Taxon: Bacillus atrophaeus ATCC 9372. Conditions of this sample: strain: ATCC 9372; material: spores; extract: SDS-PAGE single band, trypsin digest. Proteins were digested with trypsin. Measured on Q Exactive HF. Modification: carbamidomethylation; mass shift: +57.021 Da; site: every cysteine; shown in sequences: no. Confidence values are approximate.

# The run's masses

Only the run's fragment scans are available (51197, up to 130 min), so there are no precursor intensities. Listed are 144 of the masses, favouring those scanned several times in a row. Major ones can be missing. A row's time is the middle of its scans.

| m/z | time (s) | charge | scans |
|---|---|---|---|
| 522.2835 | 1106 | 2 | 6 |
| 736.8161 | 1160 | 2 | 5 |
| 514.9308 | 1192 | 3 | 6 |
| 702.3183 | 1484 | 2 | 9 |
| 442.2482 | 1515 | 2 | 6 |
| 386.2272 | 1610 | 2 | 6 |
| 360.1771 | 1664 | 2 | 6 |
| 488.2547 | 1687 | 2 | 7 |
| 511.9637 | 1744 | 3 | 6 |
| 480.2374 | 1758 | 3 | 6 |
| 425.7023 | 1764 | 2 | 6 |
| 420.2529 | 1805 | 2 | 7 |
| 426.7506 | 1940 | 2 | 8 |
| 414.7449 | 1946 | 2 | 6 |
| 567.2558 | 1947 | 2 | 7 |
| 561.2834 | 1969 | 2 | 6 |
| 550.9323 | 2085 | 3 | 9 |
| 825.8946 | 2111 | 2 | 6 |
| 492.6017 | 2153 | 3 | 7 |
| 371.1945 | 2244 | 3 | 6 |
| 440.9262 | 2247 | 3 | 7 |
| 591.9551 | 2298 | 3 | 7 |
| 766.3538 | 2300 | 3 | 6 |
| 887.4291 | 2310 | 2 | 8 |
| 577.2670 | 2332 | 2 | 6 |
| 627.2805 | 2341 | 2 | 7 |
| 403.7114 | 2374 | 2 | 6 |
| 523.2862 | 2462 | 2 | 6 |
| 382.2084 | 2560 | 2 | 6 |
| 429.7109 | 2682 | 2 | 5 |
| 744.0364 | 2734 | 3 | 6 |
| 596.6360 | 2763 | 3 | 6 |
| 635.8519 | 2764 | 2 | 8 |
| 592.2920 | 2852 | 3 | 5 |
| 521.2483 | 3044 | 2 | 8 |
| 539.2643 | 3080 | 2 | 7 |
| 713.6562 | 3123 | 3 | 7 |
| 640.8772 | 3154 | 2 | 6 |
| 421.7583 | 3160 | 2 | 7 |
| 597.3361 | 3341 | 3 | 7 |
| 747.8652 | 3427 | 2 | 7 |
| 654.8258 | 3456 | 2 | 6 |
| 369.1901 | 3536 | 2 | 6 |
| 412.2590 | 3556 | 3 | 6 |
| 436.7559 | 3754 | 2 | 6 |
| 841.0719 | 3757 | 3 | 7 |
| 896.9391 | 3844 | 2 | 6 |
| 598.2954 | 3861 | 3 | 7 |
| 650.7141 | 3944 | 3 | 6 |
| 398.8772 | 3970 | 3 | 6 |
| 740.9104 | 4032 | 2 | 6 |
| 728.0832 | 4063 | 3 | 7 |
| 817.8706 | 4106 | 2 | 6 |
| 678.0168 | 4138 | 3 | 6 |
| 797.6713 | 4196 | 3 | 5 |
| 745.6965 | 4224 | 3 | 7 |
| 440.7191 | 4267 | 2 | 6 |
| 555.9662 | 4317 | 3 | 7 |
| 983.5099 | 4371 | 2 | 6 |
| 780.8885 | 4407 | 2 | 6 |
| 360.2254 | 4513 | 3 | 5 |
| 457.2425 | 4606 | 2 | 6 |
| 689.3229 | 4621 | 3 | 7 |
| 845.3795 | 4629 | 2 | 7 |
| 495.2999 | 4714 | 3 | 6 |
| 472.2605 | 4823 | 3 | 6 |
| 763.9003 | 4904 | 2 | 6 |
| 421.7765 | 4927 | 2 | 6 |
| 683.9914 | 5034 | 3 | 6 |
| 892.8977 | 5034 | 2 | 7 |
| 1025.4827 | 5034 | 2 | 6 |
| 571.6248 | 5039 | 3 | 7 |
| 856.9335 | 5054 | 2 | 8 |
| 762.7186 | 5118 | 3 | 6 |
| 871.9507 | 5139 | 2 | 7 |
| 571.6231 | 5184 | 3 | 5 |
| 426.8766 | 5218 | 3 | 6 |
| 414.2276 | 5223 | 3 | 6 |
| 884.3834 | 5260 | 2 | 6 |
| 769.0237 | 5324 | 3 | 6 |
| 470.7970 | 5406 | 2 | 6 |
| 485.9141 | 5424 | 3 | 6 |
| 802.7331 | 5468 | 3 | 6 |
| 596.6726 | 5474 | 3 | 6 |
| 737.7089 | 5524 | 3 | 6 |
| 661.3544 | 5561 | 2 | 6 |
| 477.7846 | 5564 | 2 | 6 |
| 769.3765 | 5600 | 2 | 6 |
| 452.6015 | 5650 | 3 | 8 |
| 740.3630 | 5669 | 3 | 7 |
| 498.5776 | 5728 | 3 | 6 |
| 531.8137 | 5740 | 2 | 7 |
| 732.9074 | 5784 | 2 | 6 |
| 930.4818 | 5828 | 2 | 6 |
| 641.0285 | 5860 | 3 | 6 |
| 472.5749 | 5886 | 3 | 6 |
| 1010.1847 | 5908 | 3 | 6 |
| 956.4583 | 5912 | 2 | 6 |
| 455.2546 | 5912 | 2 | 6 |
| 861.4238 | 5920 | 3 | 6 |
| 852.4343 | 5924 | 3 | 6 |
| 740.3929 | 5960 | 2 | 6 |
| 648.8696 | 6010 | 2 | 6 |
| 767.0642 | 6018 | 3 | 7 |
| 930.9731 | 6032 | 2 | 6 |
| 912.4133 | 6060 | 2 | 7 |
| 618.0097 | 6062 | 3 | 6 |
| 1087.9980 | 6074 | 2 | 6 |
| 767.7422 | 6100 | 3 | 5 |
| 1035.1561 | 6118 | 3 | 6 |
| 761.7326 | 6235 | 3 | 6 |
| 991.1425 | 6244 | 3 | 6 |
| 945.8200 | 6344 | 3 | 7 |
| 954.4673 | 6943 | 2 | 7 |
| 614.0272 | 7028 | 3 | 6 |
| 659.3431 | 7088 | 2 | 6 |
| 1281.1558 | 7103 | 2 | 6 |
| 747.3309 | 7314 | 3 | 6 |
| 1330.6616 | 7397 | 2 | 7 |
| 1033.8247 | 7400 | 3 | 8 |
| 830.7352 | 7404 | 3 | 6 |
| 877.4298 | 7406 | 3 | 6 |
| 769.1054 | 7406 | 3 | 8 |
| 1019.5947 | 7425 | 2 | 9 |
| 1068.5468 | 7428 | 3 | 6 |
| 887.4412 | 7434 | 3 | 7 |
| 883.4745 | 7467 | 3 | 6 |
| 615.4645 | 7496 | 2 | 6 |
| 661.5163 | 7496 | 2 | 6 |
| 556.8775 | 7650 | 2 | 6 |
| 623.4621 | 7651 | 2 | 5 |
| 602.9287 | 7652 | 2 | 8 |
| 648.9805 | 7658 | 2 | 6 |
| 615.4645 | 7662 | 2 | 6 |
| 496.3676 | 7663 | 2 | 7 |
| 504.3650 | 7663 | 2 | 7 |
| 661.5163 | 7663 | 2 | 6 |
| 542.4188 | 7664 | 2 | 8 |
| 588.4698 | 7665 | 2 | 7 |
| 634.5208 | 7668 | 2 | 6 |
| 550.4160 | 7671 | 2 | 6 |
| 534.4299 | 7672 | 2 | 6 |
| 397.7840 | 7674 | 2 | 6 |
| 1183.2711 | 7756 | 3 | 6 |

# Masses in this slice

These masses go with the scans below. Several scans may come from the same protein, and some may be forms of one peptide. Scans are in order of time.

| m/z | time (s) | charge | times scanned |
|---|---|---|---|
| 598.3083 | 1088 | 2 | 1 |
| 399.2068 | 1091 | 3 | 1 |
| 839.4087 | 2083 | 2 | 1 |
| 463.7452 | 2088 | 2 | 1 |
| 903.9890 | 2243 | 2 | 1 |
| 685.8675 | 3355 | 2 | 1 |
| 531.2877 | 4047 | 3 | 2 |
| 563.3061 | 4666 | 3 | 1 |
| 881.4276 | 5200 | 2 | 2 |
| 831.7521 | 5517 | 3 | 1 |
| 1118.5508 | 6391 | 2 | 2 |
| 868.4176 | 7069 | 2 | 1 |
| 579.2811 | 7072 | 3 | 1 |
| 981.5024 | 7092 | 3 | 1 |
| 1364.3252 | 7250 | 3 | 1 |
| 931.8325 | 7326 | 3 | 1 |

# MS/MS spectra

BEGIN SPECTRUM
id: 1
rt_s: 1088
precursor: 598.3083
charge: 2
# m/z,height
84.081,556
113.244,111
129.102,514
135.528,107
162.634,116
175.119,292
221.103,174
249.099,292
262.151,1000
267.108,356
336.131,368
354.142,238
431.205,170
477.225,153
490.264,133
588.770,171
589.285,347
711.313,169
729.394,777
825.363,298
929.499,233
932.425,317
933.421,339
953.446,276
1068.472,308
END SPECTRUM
Sequence: EHSLPAATQNK [90%]
Annotated peaks: 729.394 is y7+, 84.081 is Imm-K-NH3, 129.102 is y1-H2O+, 336.131 is b3-H2O+, 267.108 is b2+, 249.099 is b2-H2O+, 354.142 is b3+, 929.499 is y9+, 490.264 is y4+

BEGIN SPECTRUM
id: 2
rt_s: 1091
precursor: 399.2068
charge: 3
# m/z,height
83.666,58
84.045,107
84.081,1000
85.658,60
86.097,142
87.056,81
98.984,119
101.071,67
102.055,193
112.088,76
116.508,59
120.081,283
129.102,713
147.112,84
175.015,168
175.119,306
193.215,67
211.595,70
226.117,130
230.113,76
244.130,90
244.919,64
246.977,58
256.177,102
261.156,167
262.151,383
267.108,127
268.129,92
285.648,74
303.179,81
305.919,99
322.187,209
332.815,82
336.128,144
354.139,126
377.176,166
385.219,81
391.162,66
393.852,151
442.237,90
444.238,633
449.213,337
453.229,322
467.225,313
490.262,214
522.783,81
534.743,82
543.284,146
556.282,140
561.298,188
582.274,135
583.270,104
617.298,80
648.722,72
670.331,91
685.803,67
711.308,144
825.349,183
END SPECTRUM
Same neutral mass as scan 1, in a different charge state and at about the same time. The peaks in common include that scan's b2+, b3+ and y4+.
Sequence: EHSLPAATQNK [99%]
Annotated peaks: 84.081 is Imm-K-NH3, 129.102 is y1-H2O+, 449.213 is b4-H2O+, 467.225 is b4+, 490.262 is y4+, 102.055 is a1+, 561.298 is y5+, 261.156 is y2+, 543.284 is y5-H2O+, 336.128 is b3-H2O+, 86.097 is Imm-L/I, 267.108 is b2+, 354.139 is b3+, 84.045 is Imm-E-H2O, 244.130 is y2-NH3+, 147.112 is y1+, 87.056 is Imm-N, 617.298 is b6-H2O+, 101.071 is Imm-Q
Further peaks fit a co-eluting peptide: RVEGNNFDSR/3 at m/z 398.53, with 175.119 is y1+, 256.177 is b2+, 262.151 is y2+, 377.176 is y3+, 385.219 is b3+, 442.237 is b4+, 556.282 is b5+

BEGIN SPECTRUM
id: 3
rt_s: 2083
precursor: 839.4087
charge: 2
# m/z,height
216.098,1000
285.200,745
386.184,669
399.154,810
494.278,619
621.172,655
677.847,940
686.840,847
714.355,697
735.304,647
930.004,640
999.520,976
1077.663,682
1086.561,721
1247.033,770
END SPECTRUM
Sequence: TFHKAETLASANTEAS [90%]
Annotated peaks: 216.098 is int. NT, 999.520 is b9+, 677.847 is b13-H2O++, 686.840 is b13++, 1086.561 is b10+, 714.355 is b6+, 386.184 is b3+

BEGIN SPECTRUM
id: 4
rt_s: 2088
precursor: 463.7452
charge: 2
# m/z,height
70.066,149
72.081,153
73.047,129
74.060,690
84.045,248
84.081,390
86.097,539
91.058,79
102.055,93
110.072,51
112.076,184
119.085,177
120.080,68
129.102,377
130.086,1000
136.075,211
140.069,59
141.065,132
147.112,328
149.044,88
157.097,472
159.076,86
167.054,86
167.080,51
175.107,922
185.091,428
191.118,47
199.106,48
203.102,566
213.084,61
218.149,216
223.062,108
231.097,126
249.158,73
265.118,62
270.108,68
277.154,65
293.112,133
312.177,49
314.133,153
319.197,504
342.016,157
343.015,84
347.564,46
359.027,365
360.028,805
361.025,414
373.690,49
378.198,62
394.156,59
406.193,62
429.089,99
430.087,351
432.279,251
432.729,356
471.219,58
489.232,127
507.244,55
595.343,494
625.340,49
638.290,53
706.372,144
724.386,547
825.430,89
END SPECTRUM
Sequence: TTEYLTAK [99%]
Annotated peaks: 130.086 is y1-NH3+, 175.107 is a2+, 74.060 is a1+, 203.102 is b2+, 724.386 is y6+, 86.097 is Imm-L/I, 319.197 is y3+, 595.343 is y5+, 185.091 is b2-H2O+, 84.081 is Imm-K-NH3, 129.102 is y1-H2O+, 147.112 is y1+, 432.279 is y4+, 84.045 is Imm-E-H2O, 218.149 is y2+, 136.075 is Imm-Y, 314.133 is b3-H2O+, 706.372 is y6-H2O+, 293.112 is int. EY, 231.097 is int. TE, 102.055 is Imm-E, 825.430 is y7+, 249.158 is int. YL-CO, 277.154 is int. YL, 378.198 is int. YLT, 265.118 is int. EY-CO, 406.193 is int. EYL, 507.244 is int. TEYL

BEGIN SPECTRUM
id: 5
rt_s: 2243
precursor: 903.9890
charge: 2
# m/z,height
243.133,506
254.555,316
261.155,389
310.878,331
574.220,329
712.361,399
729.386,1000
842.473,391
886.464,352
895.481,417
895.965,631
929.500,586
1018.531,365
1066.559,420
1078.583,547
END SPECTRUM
Sequence: IELQKEHSLPAATQNK [90%]
Annotated peaks: 729.386 is y7+, 929.500 is y9+, 1078.583 is b9+, 243.133 is b2+, 1066.559 is y10+, 712.361 is y7-NH3+, 842.473 is y8+, 261.155 is y2+

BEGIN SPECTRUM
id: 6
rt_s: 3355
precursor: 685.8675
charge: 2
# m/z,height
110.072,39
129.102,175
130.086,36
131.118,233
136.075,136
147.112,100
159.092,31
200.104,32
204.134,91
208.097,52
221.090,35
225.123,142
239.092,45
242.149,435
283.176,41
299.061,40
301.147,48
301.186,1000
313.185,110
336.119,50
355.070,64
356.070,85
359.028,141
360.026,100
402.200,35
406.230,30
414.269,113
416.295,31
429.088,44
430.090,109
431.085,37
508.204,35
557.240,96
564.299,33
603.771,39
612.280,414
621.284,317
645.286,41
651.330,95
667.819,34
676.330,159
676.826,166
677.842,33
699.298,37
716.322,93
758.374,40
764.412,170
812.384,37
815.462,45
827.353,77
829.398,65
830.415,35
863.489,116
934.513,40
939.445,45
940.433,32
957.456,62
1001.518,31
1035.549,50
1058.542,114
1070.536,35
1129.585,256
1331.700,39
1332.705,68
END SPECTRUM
Sequence: LQAGGESSNIIPGK [99%]
Annotated peaks: 301.186 is y3+, 242.149 is b2+, 1129.585 is y12+, 129.102 is y1-H2O+, 225.123 is b2-NH3+, 1058.542 is y11+, 414.269 is y4+, 313.185 is b3+, 147.112 is y1+, 204.134 is y2+, 827.353 is b9-NH3+, 957.456 is b10+, 815.462 is y8+, 939.445 is b10-H2O+, 283.176 is y3-H2O+, 130.086 is y1-NH3+, 1070.536 is b11+, 200.104 is int. QA, 940.433 is b10-NH3+, 1001.518 is y10+
Further peaks fit a co-eluting peptide: YGDTAVLSSATASK/2 at m/z 685.84, with 221.090 is b2+, 336.119 is b3+, 406.230 is y4+, 508.204 is b5+, 564.299 is y6+, 651.330 is y7+, 764.412 is y8+, 934.513 is y10+

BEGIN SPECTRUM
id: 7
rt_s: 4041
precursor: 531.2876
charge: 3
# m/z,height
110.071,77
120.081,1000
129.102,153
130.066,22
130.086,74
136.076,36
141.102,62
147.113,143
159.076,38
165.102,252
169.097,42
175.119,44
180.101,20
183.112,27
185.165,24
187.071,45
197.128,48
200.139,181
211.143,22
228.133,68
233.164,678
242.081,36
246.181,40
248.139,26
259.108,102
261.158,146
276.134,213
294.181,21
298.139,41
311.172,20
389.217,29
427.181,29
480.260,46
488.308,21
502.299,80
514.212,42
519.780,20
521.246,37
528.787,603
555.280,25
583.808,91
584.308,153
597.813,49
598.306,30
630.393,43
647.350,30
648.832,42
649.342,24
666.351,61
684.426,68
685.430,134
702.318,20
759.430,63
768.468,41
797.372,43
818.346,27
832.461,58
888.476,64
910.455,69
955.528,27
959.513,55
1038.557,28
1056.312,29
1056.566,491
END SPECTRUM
Sequence: FIFQPAEEKGGGALK [99%]
Annotated peaks: 120.081 is Imm-F, 233.164 is a2+, 528.787 is y11++, 1056.566 is y11+, 276.134 is int. FQ, 129.102 is y1-H2O+, 584.308 is y12-NH3++, 261.158 is b2+, 147.113 is y1+, 583.808 is y12-H2O++, 502.299 is y6+, 130.086 is y1-NH3+, 888.476 is y9+, 759.430 is y8+, 141.102 is int. PA-CO, 666.351 is y13++, 959.513 is y10+, 480.260 is y10++, 630.393 is y7+, 169.097 is int. PA, 298.139 is int. PAE, 389.217 is int. IFQ, 427.181 is int. PAEE, 1038.557 is y11-H2O+, 248.139 is int. FQ-CO, 555.280 is int. PAEEK, 519.780 is y11-H2O++

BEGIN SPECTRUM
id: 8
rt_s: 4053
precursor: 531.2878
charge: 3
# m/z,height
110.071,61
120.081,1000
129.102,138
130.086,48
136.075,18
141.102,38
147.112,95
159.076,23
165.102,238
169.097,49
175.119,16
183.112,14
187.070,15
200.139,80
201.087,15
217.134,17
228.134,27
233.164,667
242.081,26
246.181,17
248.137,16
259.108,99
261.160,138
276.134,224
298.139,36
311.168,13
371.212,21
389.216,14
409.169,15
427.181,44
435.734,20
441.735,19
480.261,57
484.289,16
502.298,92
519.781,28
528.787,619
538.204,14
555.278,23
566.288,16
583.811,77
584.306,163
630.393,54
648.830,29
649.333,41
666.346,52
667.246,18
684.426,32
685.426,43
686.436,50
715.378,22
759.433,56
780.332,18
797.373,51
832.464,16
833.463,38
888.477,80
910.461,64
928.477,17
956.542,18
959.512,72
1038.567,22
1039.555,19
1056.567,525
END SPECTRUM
The same precursor as scan 7 and at about the same time. Recurring here: that scan's y7+, y8+, y9+, y10+, y10++, y11+, y11++ and y13++.
Sequence: FIFQPAEEKGGGALK [99%]
Annotated peaks: 120.081 is Imm-F, 233.164 is a2+, 528.787 is y11++, 1056.567 is y11+, 276.134 is int. FQ, 584.306 is y12-NH3++, 261.160 is b2+, 129.102 is y1-H2O+, 147.112 is y1+, 502.298 is y6+, 888.477 is y9+, 583.811 is y12-H2O++, 959.512 is y10+, 480.261 is y10++, 759.433 is y8+, 630.393 is y7+, 666.346 is y13++, 169.097 is int. PA, 130.086 is y1-NH3+, 427.181 is int. PAEE, 141.102 is int. PA-CO, 298.139 is int. PAE, 519.781 is y11-H2O++, 555.278 is int. PAEEK, 371.212 is y8-H2O++, 435.734 is y9-H2O++, 248.137 is int. FQ-CO, 201.087 is int. AE, 389.216 is int. IFQ

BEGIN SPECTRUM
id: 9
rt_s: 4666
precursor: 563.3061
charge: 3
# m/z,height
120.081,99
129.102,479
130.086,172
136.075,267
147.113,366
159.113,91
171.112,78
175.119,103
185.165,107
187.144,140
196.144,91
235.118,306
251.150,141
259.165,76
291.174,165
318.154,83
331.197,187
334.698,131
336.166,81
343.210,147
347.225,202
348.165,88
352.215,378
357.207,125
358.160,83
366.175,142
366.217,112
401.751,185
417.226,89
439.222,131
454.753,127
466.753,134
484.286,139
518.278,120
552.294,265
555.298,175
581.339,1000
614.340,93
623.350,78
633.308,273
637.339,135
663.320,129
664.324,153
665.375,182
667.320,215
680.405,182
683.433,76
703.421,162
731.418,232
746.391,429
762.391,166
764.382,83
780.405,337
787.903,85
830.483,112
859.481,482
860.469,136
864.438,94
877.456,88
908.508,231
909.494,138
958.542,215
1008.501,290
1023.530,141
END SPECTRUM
Sequence: LGMIHIDPMVPHTVK [99%]
Annotated peaks: 581.339 is y5+, 129.102 is y1-H2O+, 147.113 is y1+, 780.405 is b7+, 1008.501 is b9+, 552.294 is b5+, 908.508 is y8+, 347.225 is y3+, 665.375 is b6+, 680.405 is y6+, 130.086 is y1-NH3+, 762.391 is b7-H2O+, 291.174 is y5++, 366.175 is int. HID, 1023.530 is y9+, 484.286 is y4+, 637.339 is y11++, 454.753 is y8++, 877.456 is b8+, 787.903 is y14++, 318.154 is int. PHT-H2O, 336.166 is int. PHT, 171.112 is b2+

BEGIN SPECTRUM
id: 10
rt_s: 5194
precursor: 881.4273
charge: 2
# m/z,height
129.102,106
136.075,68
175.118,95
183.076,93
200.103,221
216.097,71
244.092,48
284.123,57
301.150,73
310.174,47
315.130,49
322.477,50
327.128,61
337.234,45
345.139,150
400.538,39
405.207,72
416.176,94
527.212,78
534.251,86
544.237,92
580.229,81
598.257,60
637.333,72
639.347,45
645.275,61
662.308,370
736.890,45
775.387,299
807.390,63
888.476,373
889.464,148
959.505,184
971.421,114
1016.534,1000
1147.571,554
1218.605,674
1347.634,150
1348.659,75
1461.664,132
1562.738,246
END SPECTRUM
Sequence: AQTNEAMGALIQETER [99%]
Annotated peaks: 1016.534 is y9+, 1218.605 is y11+, 1147.571 is y10+, 888.476 is y7+, 662.308 is y5+, 775.387 is y6+, 1562.738 is y14+, 200.103 is b2+, 959.505 is y8+, 345.139 is int. TNE, 1347.634 is y12+, 175.118 is y1+, 416.176 is int. TNEA, 183.076 is b2-NH3+, 544.237 is b5+, 534.251 is y4+, 527.212 is b5-NH3+, 301.150 is b3+, 405.207 is y3+, 216.097 is int. TN, 327.128 is int. TNE-H2O, 645.275 is y5-NH3+, 284.123 is b3-NH3+, 315.130 is int. NEA, 244.092 is int. NE

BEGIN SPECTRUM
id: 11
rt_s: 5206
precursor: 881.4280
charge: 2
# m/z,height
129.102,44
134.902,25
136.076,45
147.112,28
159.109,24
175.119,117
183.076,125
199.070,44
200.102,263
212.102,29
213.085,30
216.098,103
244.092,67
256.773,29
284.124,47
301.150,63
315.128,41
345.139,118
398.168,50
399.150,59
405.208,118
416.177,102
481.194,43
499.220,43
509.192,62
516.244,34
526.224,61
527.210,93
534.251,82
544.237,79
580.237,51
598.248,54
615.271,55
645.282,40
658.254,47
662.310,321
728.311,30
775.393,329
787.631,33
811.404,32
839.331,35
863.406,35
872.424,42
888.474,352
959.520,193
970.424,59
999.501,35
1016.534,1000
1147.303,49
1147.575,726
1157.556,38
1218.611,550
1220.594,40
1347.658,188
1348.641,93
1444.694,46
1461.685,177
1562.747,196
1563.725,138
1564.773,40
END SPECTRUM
Same precursor as scan 10 and at about the same time. The peaks in common include that scan's y6+, y7+, y8+, y9+, y10+, y11+, y12+ and y14+.
Sequence: AQTNEAMGALIQETER [99%]
Annotated peaks: 1016.534 is y9+, 1147.575 is y10+, 1218.611 is y11+, 888.474 is y7+, 775.393 is y6+, 662.310 is y5+, 200.102 is b2+, 1562.747 is y14+, 959.520 is y8+, 1347.658 is y12+, 1461.685 is y13+, 183.076 is b2-NH3+, 345.139 is int. TNE, 405.208 is y3+, 175.119 is y1+, 216.098 is int. TN, 416.177 is int. TNEA, 527.210 is b5-NH3+, 534.251 is y4+, 544.237 is b5+, 244.092 is int. NE, 301.150 is b3+, 526.224 is b5-H2O+, 970.424 is b10-NH3+, 615.271 is b6+, 598.248 is b6-NH3+, 398.168 is b4-NH3+, 284.124 is b3-NH3+, 872.424 is prec-H2O++, 315.128 is int. NEA, 645.282 is y5-NH3+, 999.501 is y9-NH3+, 516.244 is y4-H2O+

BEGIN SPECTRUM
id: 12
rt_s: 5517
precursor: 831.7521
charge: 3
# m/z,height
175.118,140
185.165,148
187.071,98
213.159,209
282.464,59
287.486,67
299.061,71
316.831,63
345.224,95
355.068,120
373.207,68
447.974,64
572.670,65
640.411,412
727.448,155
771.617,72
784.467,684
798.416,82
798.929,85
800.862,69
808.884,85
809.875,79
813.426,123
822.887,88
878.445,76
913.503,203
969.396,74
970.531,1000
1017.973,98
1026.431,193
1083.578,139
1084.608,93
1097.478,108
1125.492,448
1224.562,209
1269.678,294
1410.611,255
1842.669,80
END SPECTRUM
Sequence: TRTFSDCTGVVGELGEGSPVVAVR [99%]
Annotated peaks: 970.531 is y10+, 784.467 is y8+, 1125.492 is b10+, 640.411 is y6+, 1269.678 is y13+, 1410.611 is b13+, 1224.562 is b11+, 913.503 is y9+, 1026.431 is b9+, 727.448 is y7+, 175.118 is y1+, 187.071 is int. GE, 345.224 is y3+, 969.396 is b8+

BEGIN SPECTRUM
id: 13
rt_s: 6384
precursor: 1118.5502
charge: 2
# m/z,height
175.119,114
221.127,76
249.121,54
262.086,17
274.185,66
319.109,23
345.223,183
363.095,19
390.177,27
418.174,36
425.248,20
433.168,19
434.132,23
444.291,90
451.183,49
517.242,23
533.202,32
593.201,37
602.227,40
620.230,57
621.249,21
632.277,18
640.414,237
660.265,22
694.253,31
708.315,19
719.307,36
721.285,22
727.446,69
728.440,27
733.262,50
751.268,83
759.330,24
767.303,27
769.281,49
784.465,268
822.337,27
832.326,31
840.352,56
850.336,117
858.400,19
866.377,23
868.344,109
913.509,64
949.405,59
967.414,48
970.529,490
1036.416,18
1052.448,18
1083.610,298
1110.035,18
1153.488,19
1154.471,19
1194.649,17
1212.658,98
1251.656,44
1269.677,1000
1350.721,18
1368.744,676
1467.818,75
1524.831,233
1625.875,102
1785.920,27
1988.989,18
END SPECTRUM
Relative to scan 12, this peptide measures about 257.15 Da lighter. Recurring here: that scan's y1+, y3+, y6+, y7+, y8+, y9+, y10+ and y13+. Moved by the same mass: that scan's b9+ to 769.281 (b7+ here), b10+ to 868.344 (b8+ here), b11+ to 967.414 (b9+ here), b13+ to 1153.488 (b11+ here).
Sequence: TFSDCTGVVGELGEGSPVVAVR [99%]
Annotated peaks: 1269.677 is y13+, 1368.744 is y14+, 970.529 is y10+, 1083.610 is y11+, 784.465 is y8+, 640.414 is y6+, 1524.831 is y16+, 345.223 is y3+, 850.336 is b8-H2O+, 175.119 is y1+, 868.344 is b8+, 1625.875 is y17+, 1212.658 is y12+, 444.291 is y4+, 751.268 is b7-H2O+, 221.127 is a2+, 1467.818 is y15+, 727.446 is y7+, 274.185 is y2+, 913.509 is y9+, 949.405 is b9-H2O+, 840.352 is a8+, 249.121 is b2+, 769.281 is b7+, 451.183 is b4+, 967.414 is b9+, 1251.656 is y13-H2O+, 593.201 is b5-H2O+, 418.174 is int. CTGV, 694.253 is b6-H2O+, 1785.920 is y18+, 434.132 is int. DCTG, 319.109 is int. CTG, 433.168 is b4-H2O+, 1153.488 is b11+, 363.095 is int. SDC, 1110.035 is prec-NH3++, 1350.721 is y14-H2O+, 262.086 is int. CT, 1194.649 is y12-H2O+

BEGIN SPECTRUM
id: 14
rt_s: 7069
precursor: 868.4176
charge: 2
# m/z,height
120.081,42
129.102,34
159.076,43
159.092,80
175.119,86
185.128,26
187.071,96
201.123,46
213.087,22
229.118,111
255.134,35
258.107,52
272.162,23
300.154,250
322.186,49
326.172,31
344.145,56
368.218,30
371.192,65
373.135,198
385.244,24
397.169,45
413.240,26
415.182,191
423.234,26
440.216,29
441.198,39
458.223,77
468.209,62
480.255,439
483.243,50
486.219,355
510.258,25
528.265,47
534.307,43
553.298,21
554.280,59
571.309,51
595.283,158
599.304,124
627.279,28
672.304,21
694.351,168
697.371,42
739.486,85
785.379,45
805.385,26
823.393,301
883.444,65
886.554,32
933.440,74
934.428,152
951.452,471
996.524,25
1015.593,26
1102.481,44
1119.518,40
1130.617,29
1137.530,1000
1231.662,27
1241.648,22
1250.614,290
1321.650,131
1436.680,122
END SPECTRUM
Sequence: ADIDALWQEVDGTFR [99%]
Annotated peaks: 1137.530 is y9+, 951.452 is y8+, 480.255 is y4+, 486.219 is b5+, 823.393 is y7+, 1250.614 is y10+, 300.154 is b3+, 415.182 is b4+, 694.351 is y6+, 595.283 is y5+, 934.428 is y8-NH3+, 1321.650 is y11+, 599.304 is b6+, 1436.680 is y12+, 229.118 is int. DI, 187.071 is b2+, 175.119 is y1+, 159.092 is Imm-W, 458.223 is a5+, 933.440 is y8-H2O+, 468.209 is b5-H2O+, 344.145 is int. DID, 258.107 is int. QE, 571.309 is a6+, 322.186 is y2+, 201.123 is int. DI-CO, 785.379 is b7+, 397.169 is b4-H2O+, 159.076 is a2+, 120.081 is Imm-F, 1119.518 is y9-H2O+, 413.240 is int. IDAL, 185.128 is int. AL, 423.234 is y3+, 805.385 is y7-H2O+, 272.162 is a3+
Further peaks fit a co-eluting peptide: KEIAPIVETMEMTDEFPLQLIR/3 at m/z 868.46, with 739.486 is y6+, 886.554 is y7+, 1015.593 is y8+, 1130.617 is y9+, 1231.662 is y10+, 1241.648 is b11+

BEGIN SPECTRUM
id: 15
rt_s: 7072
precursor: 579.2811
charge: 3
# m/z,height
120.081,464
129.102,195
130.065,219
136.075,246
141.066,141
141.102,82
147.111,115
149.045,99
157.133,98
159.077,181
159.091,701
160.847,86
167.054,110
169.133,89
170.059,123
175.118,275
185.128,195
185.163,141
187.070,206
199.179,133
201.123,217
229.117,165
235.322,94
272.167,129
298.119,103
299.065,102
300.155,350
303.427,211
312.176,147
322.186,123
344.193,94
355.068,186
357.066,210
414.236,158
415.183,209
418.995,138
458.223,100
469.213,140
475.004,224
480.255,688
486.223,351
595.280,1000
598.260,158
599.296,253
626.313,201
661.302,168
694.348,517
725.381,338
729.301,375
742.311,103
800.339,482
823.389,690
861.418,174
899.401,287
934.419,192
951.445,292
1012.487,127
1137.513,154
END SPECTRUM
The same neutral mass as scan 14, at another charge and at about the same time. Recurring here: that scan's y1+, y2+, y4+, y5+, y6+, y7+, y8+ and y9+.
Sequence: ADIDALWQEVDGTFR [99%]
Annotated peaks: 595.280 is y5+, 159.091 is Imm-W, 823.389 is y7+, 480.255 is y4+, 694.348 is y6+, 120.081 is Imm-F, 486.223 is b5+, 300.155 is b3+, 951.445 is y8+, 175.118 is y1+, 599.296 is b6+, 201.123 is int. DI-CO, 415.183 is b4+, 187.070 is b2+, 185.128 is int. AL, 934.419 is y8-NH3+, 159.077 is a2+, 229.117 is int. DI, 1137.513 is y9+, 322.186 is y2+, 458.223 is a5+, 157.133 is int. AL-CO

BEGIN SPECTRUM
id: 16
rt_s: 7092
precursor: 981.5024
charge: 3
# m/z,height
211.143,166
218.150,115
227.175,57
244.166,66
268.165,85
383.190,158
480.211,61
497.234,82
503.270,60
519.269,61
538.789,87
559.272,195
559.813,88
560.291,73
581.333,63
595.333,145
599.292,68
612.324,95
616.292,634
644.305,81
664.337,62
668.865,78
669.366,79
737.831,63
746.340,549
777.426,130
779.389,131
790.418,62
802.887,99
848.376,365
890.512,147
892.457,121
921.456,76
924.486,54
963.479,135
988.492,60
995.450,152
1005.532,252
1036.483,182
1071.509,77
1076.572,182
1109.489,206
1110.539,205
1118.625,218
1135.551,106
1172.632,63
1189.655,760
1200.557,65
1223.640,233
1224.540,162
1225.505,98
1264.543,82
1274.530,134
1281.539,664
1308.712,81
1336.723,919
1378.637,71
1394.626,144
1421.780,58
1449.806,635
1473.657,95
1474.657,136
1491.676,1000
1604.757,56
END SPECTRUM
Sequence: unassigned

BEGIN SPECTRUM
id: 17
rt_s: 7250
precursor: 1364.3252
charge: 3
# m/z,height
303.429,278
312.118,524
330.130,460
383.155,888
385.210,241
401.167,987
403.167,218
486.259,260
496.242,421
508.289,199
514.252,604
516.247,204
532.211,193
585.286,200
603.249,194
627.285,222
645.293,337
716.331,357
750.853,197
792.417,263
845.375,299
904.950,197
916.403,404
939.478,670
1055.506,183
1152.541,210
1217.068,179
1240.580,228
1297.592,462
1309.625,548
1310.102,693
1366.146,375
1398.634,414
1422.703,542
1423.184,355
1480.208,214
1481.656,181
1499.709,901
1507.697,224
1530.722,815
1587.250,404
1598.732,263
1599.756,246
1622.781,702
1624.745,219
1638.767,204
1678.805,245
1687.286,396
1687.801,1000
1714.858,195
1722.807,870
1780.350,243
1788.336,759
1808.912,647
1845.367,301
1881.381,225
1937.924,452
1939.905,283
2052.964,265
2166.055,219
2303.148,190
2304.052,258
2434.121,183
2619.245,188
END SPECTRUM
Sequence: EAEAIMAEAITDIIGEEHLDEPLVTTGGEDFHFYAVR at M+2 [99%]
Annotated peaks: 1687.801 is y30++ isotope, 401.167 is b4+, 1499.709 is y13+, 383.155 is b4-H2O+, 1722.807 is y31++, 1530.722 is y27++, 1788.336 is y32++, 1622.781 is y29++, 939.478 is y7+, 1808.912 is y16+, 514.252 is b5+, 1309.625 is y23++, 1422.703 is y25++, 312.118 is b3-H2O+, 1297.592 is y11+, 330.130 is b3+, 1937.924 is y17+, 496.242 is b5-H2O+, 1398.634 is y12+, 1587.250 is y28++, 916.403 is b9+, 1687.286 is y30++, 1366.146 is y24++, 716.331 is b7+, 645.293 is b6+, 845.375 is b8+, 2052.964 is y18+, 792.417 is y6+, 1598.732 is y14+, 1678.805 is y30-NH3++, 385.210 is int. AEAI, 1240.580 is y10+, 627.285 is b6-H2O+, 2166.055 is y19+, 403.167 is int. MAEA, 1480.208 is y26++, 508.289 is y4+, 904.950 is y16++, 2303.148 is y20+, 1481.656 is y13-H2O+

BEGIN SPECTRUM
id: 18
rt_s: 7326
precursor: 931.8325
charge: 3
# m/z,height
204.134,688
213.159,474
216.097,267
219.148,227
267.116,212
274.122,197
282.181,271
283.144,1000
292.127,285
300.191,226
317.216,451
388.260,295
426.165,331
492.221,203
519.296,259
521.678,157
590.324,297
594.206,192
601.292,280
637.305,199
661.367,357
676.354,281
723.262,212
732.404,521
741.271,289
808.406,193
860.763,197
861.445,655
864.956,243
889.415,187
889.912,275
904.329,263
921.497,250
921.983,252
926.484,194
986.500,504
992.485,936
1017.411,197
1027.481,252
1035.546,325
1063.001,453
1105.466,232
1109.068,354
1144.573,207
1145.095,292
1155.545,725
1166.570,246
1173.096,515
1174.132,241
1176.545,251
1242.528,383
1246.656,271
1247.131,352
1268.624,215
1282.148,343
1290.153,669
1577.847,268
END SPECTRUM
Sequence: no reliable match

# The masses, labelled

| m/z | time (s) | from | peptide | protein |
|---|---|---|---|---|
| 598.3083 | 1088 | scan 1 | EHSLPAATQNK | Amidohydrolase amhX (A0ABM5M4H0) |
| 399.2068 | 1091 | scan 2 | EHSLPAATQNK | Amidohydrolase amhX (A0ABM5M4H0) |
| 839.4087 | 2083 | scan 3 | TFHKAETLASANTEAS | Amidohydrolase amhX (A0ABM5M4H0) |
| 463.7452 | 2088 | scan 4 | TTEYLTAK | Amidohydrolase amhX (A0ABM5M4H0) |
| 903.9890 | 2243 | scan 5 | IELQKEHSLPAATQNK | Amidohydrolase amhX (A0ABM5M4H0) |
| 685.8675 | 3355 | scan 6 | LQAGGESSNIIPGK | Amidohydrolase amhX (A0ABM5M4H0) |
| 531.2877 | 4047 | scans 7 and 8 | FIFQPAEEKGGGALK | Amidohydrolase amhX (A0ABM5M4H0) |
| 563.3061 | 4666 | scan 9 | LGMIHIDPMVPHTVK | Amidohydrolase amhX (A0ABM5M4H0) |
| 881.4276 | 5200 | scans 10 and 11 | AQTNEAMGALIQETER | Amidohydrolase amhX (A0ABM5M4H0) |
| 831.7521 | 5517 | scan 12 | TRTFSDCTGVVGELGEGSPVVAVR | Amidohydrolase amhX (A0ABM5M4H0) |
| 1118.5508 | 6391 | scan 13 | TFSDCTGVVGELGEGSPVVAVR | Amidohydrolase amhX (A0ABM5M4H0) |
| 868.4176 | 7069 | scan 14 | ADIDALWQEVDGTFR | Amidohydrolase amhX (A0ABM5M4H0) |
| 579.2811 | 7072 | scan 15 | ADIDALWQEVDGTFR | Amidohydrolase amhX (A0ABM5M4H0) |
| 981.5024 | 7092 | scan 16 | not assigned | - |
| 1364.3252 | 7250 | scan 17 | EAEAIMAEAITDIIGEEHLDEPLVTTGGEDFHFYAVR at M+2 | Amidohydrolase amhX (A0ABM5M4H0) |
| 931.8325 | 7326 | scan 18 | not assigned | - |

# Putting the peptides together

- Scans 1, 2, 3, 4, 5, 6, 7, 8, 9, 10, 11, 12, 13, 14, 15 and 17: 12 peptides of Amidohydrolase amhX (BATR1942_20150, A0ABM5M4H0). These scans cover residues 32-39, 47-85, 118-132, 204-218, 222-235, 244-259, 272-324 and 369-384 of its 384 residues.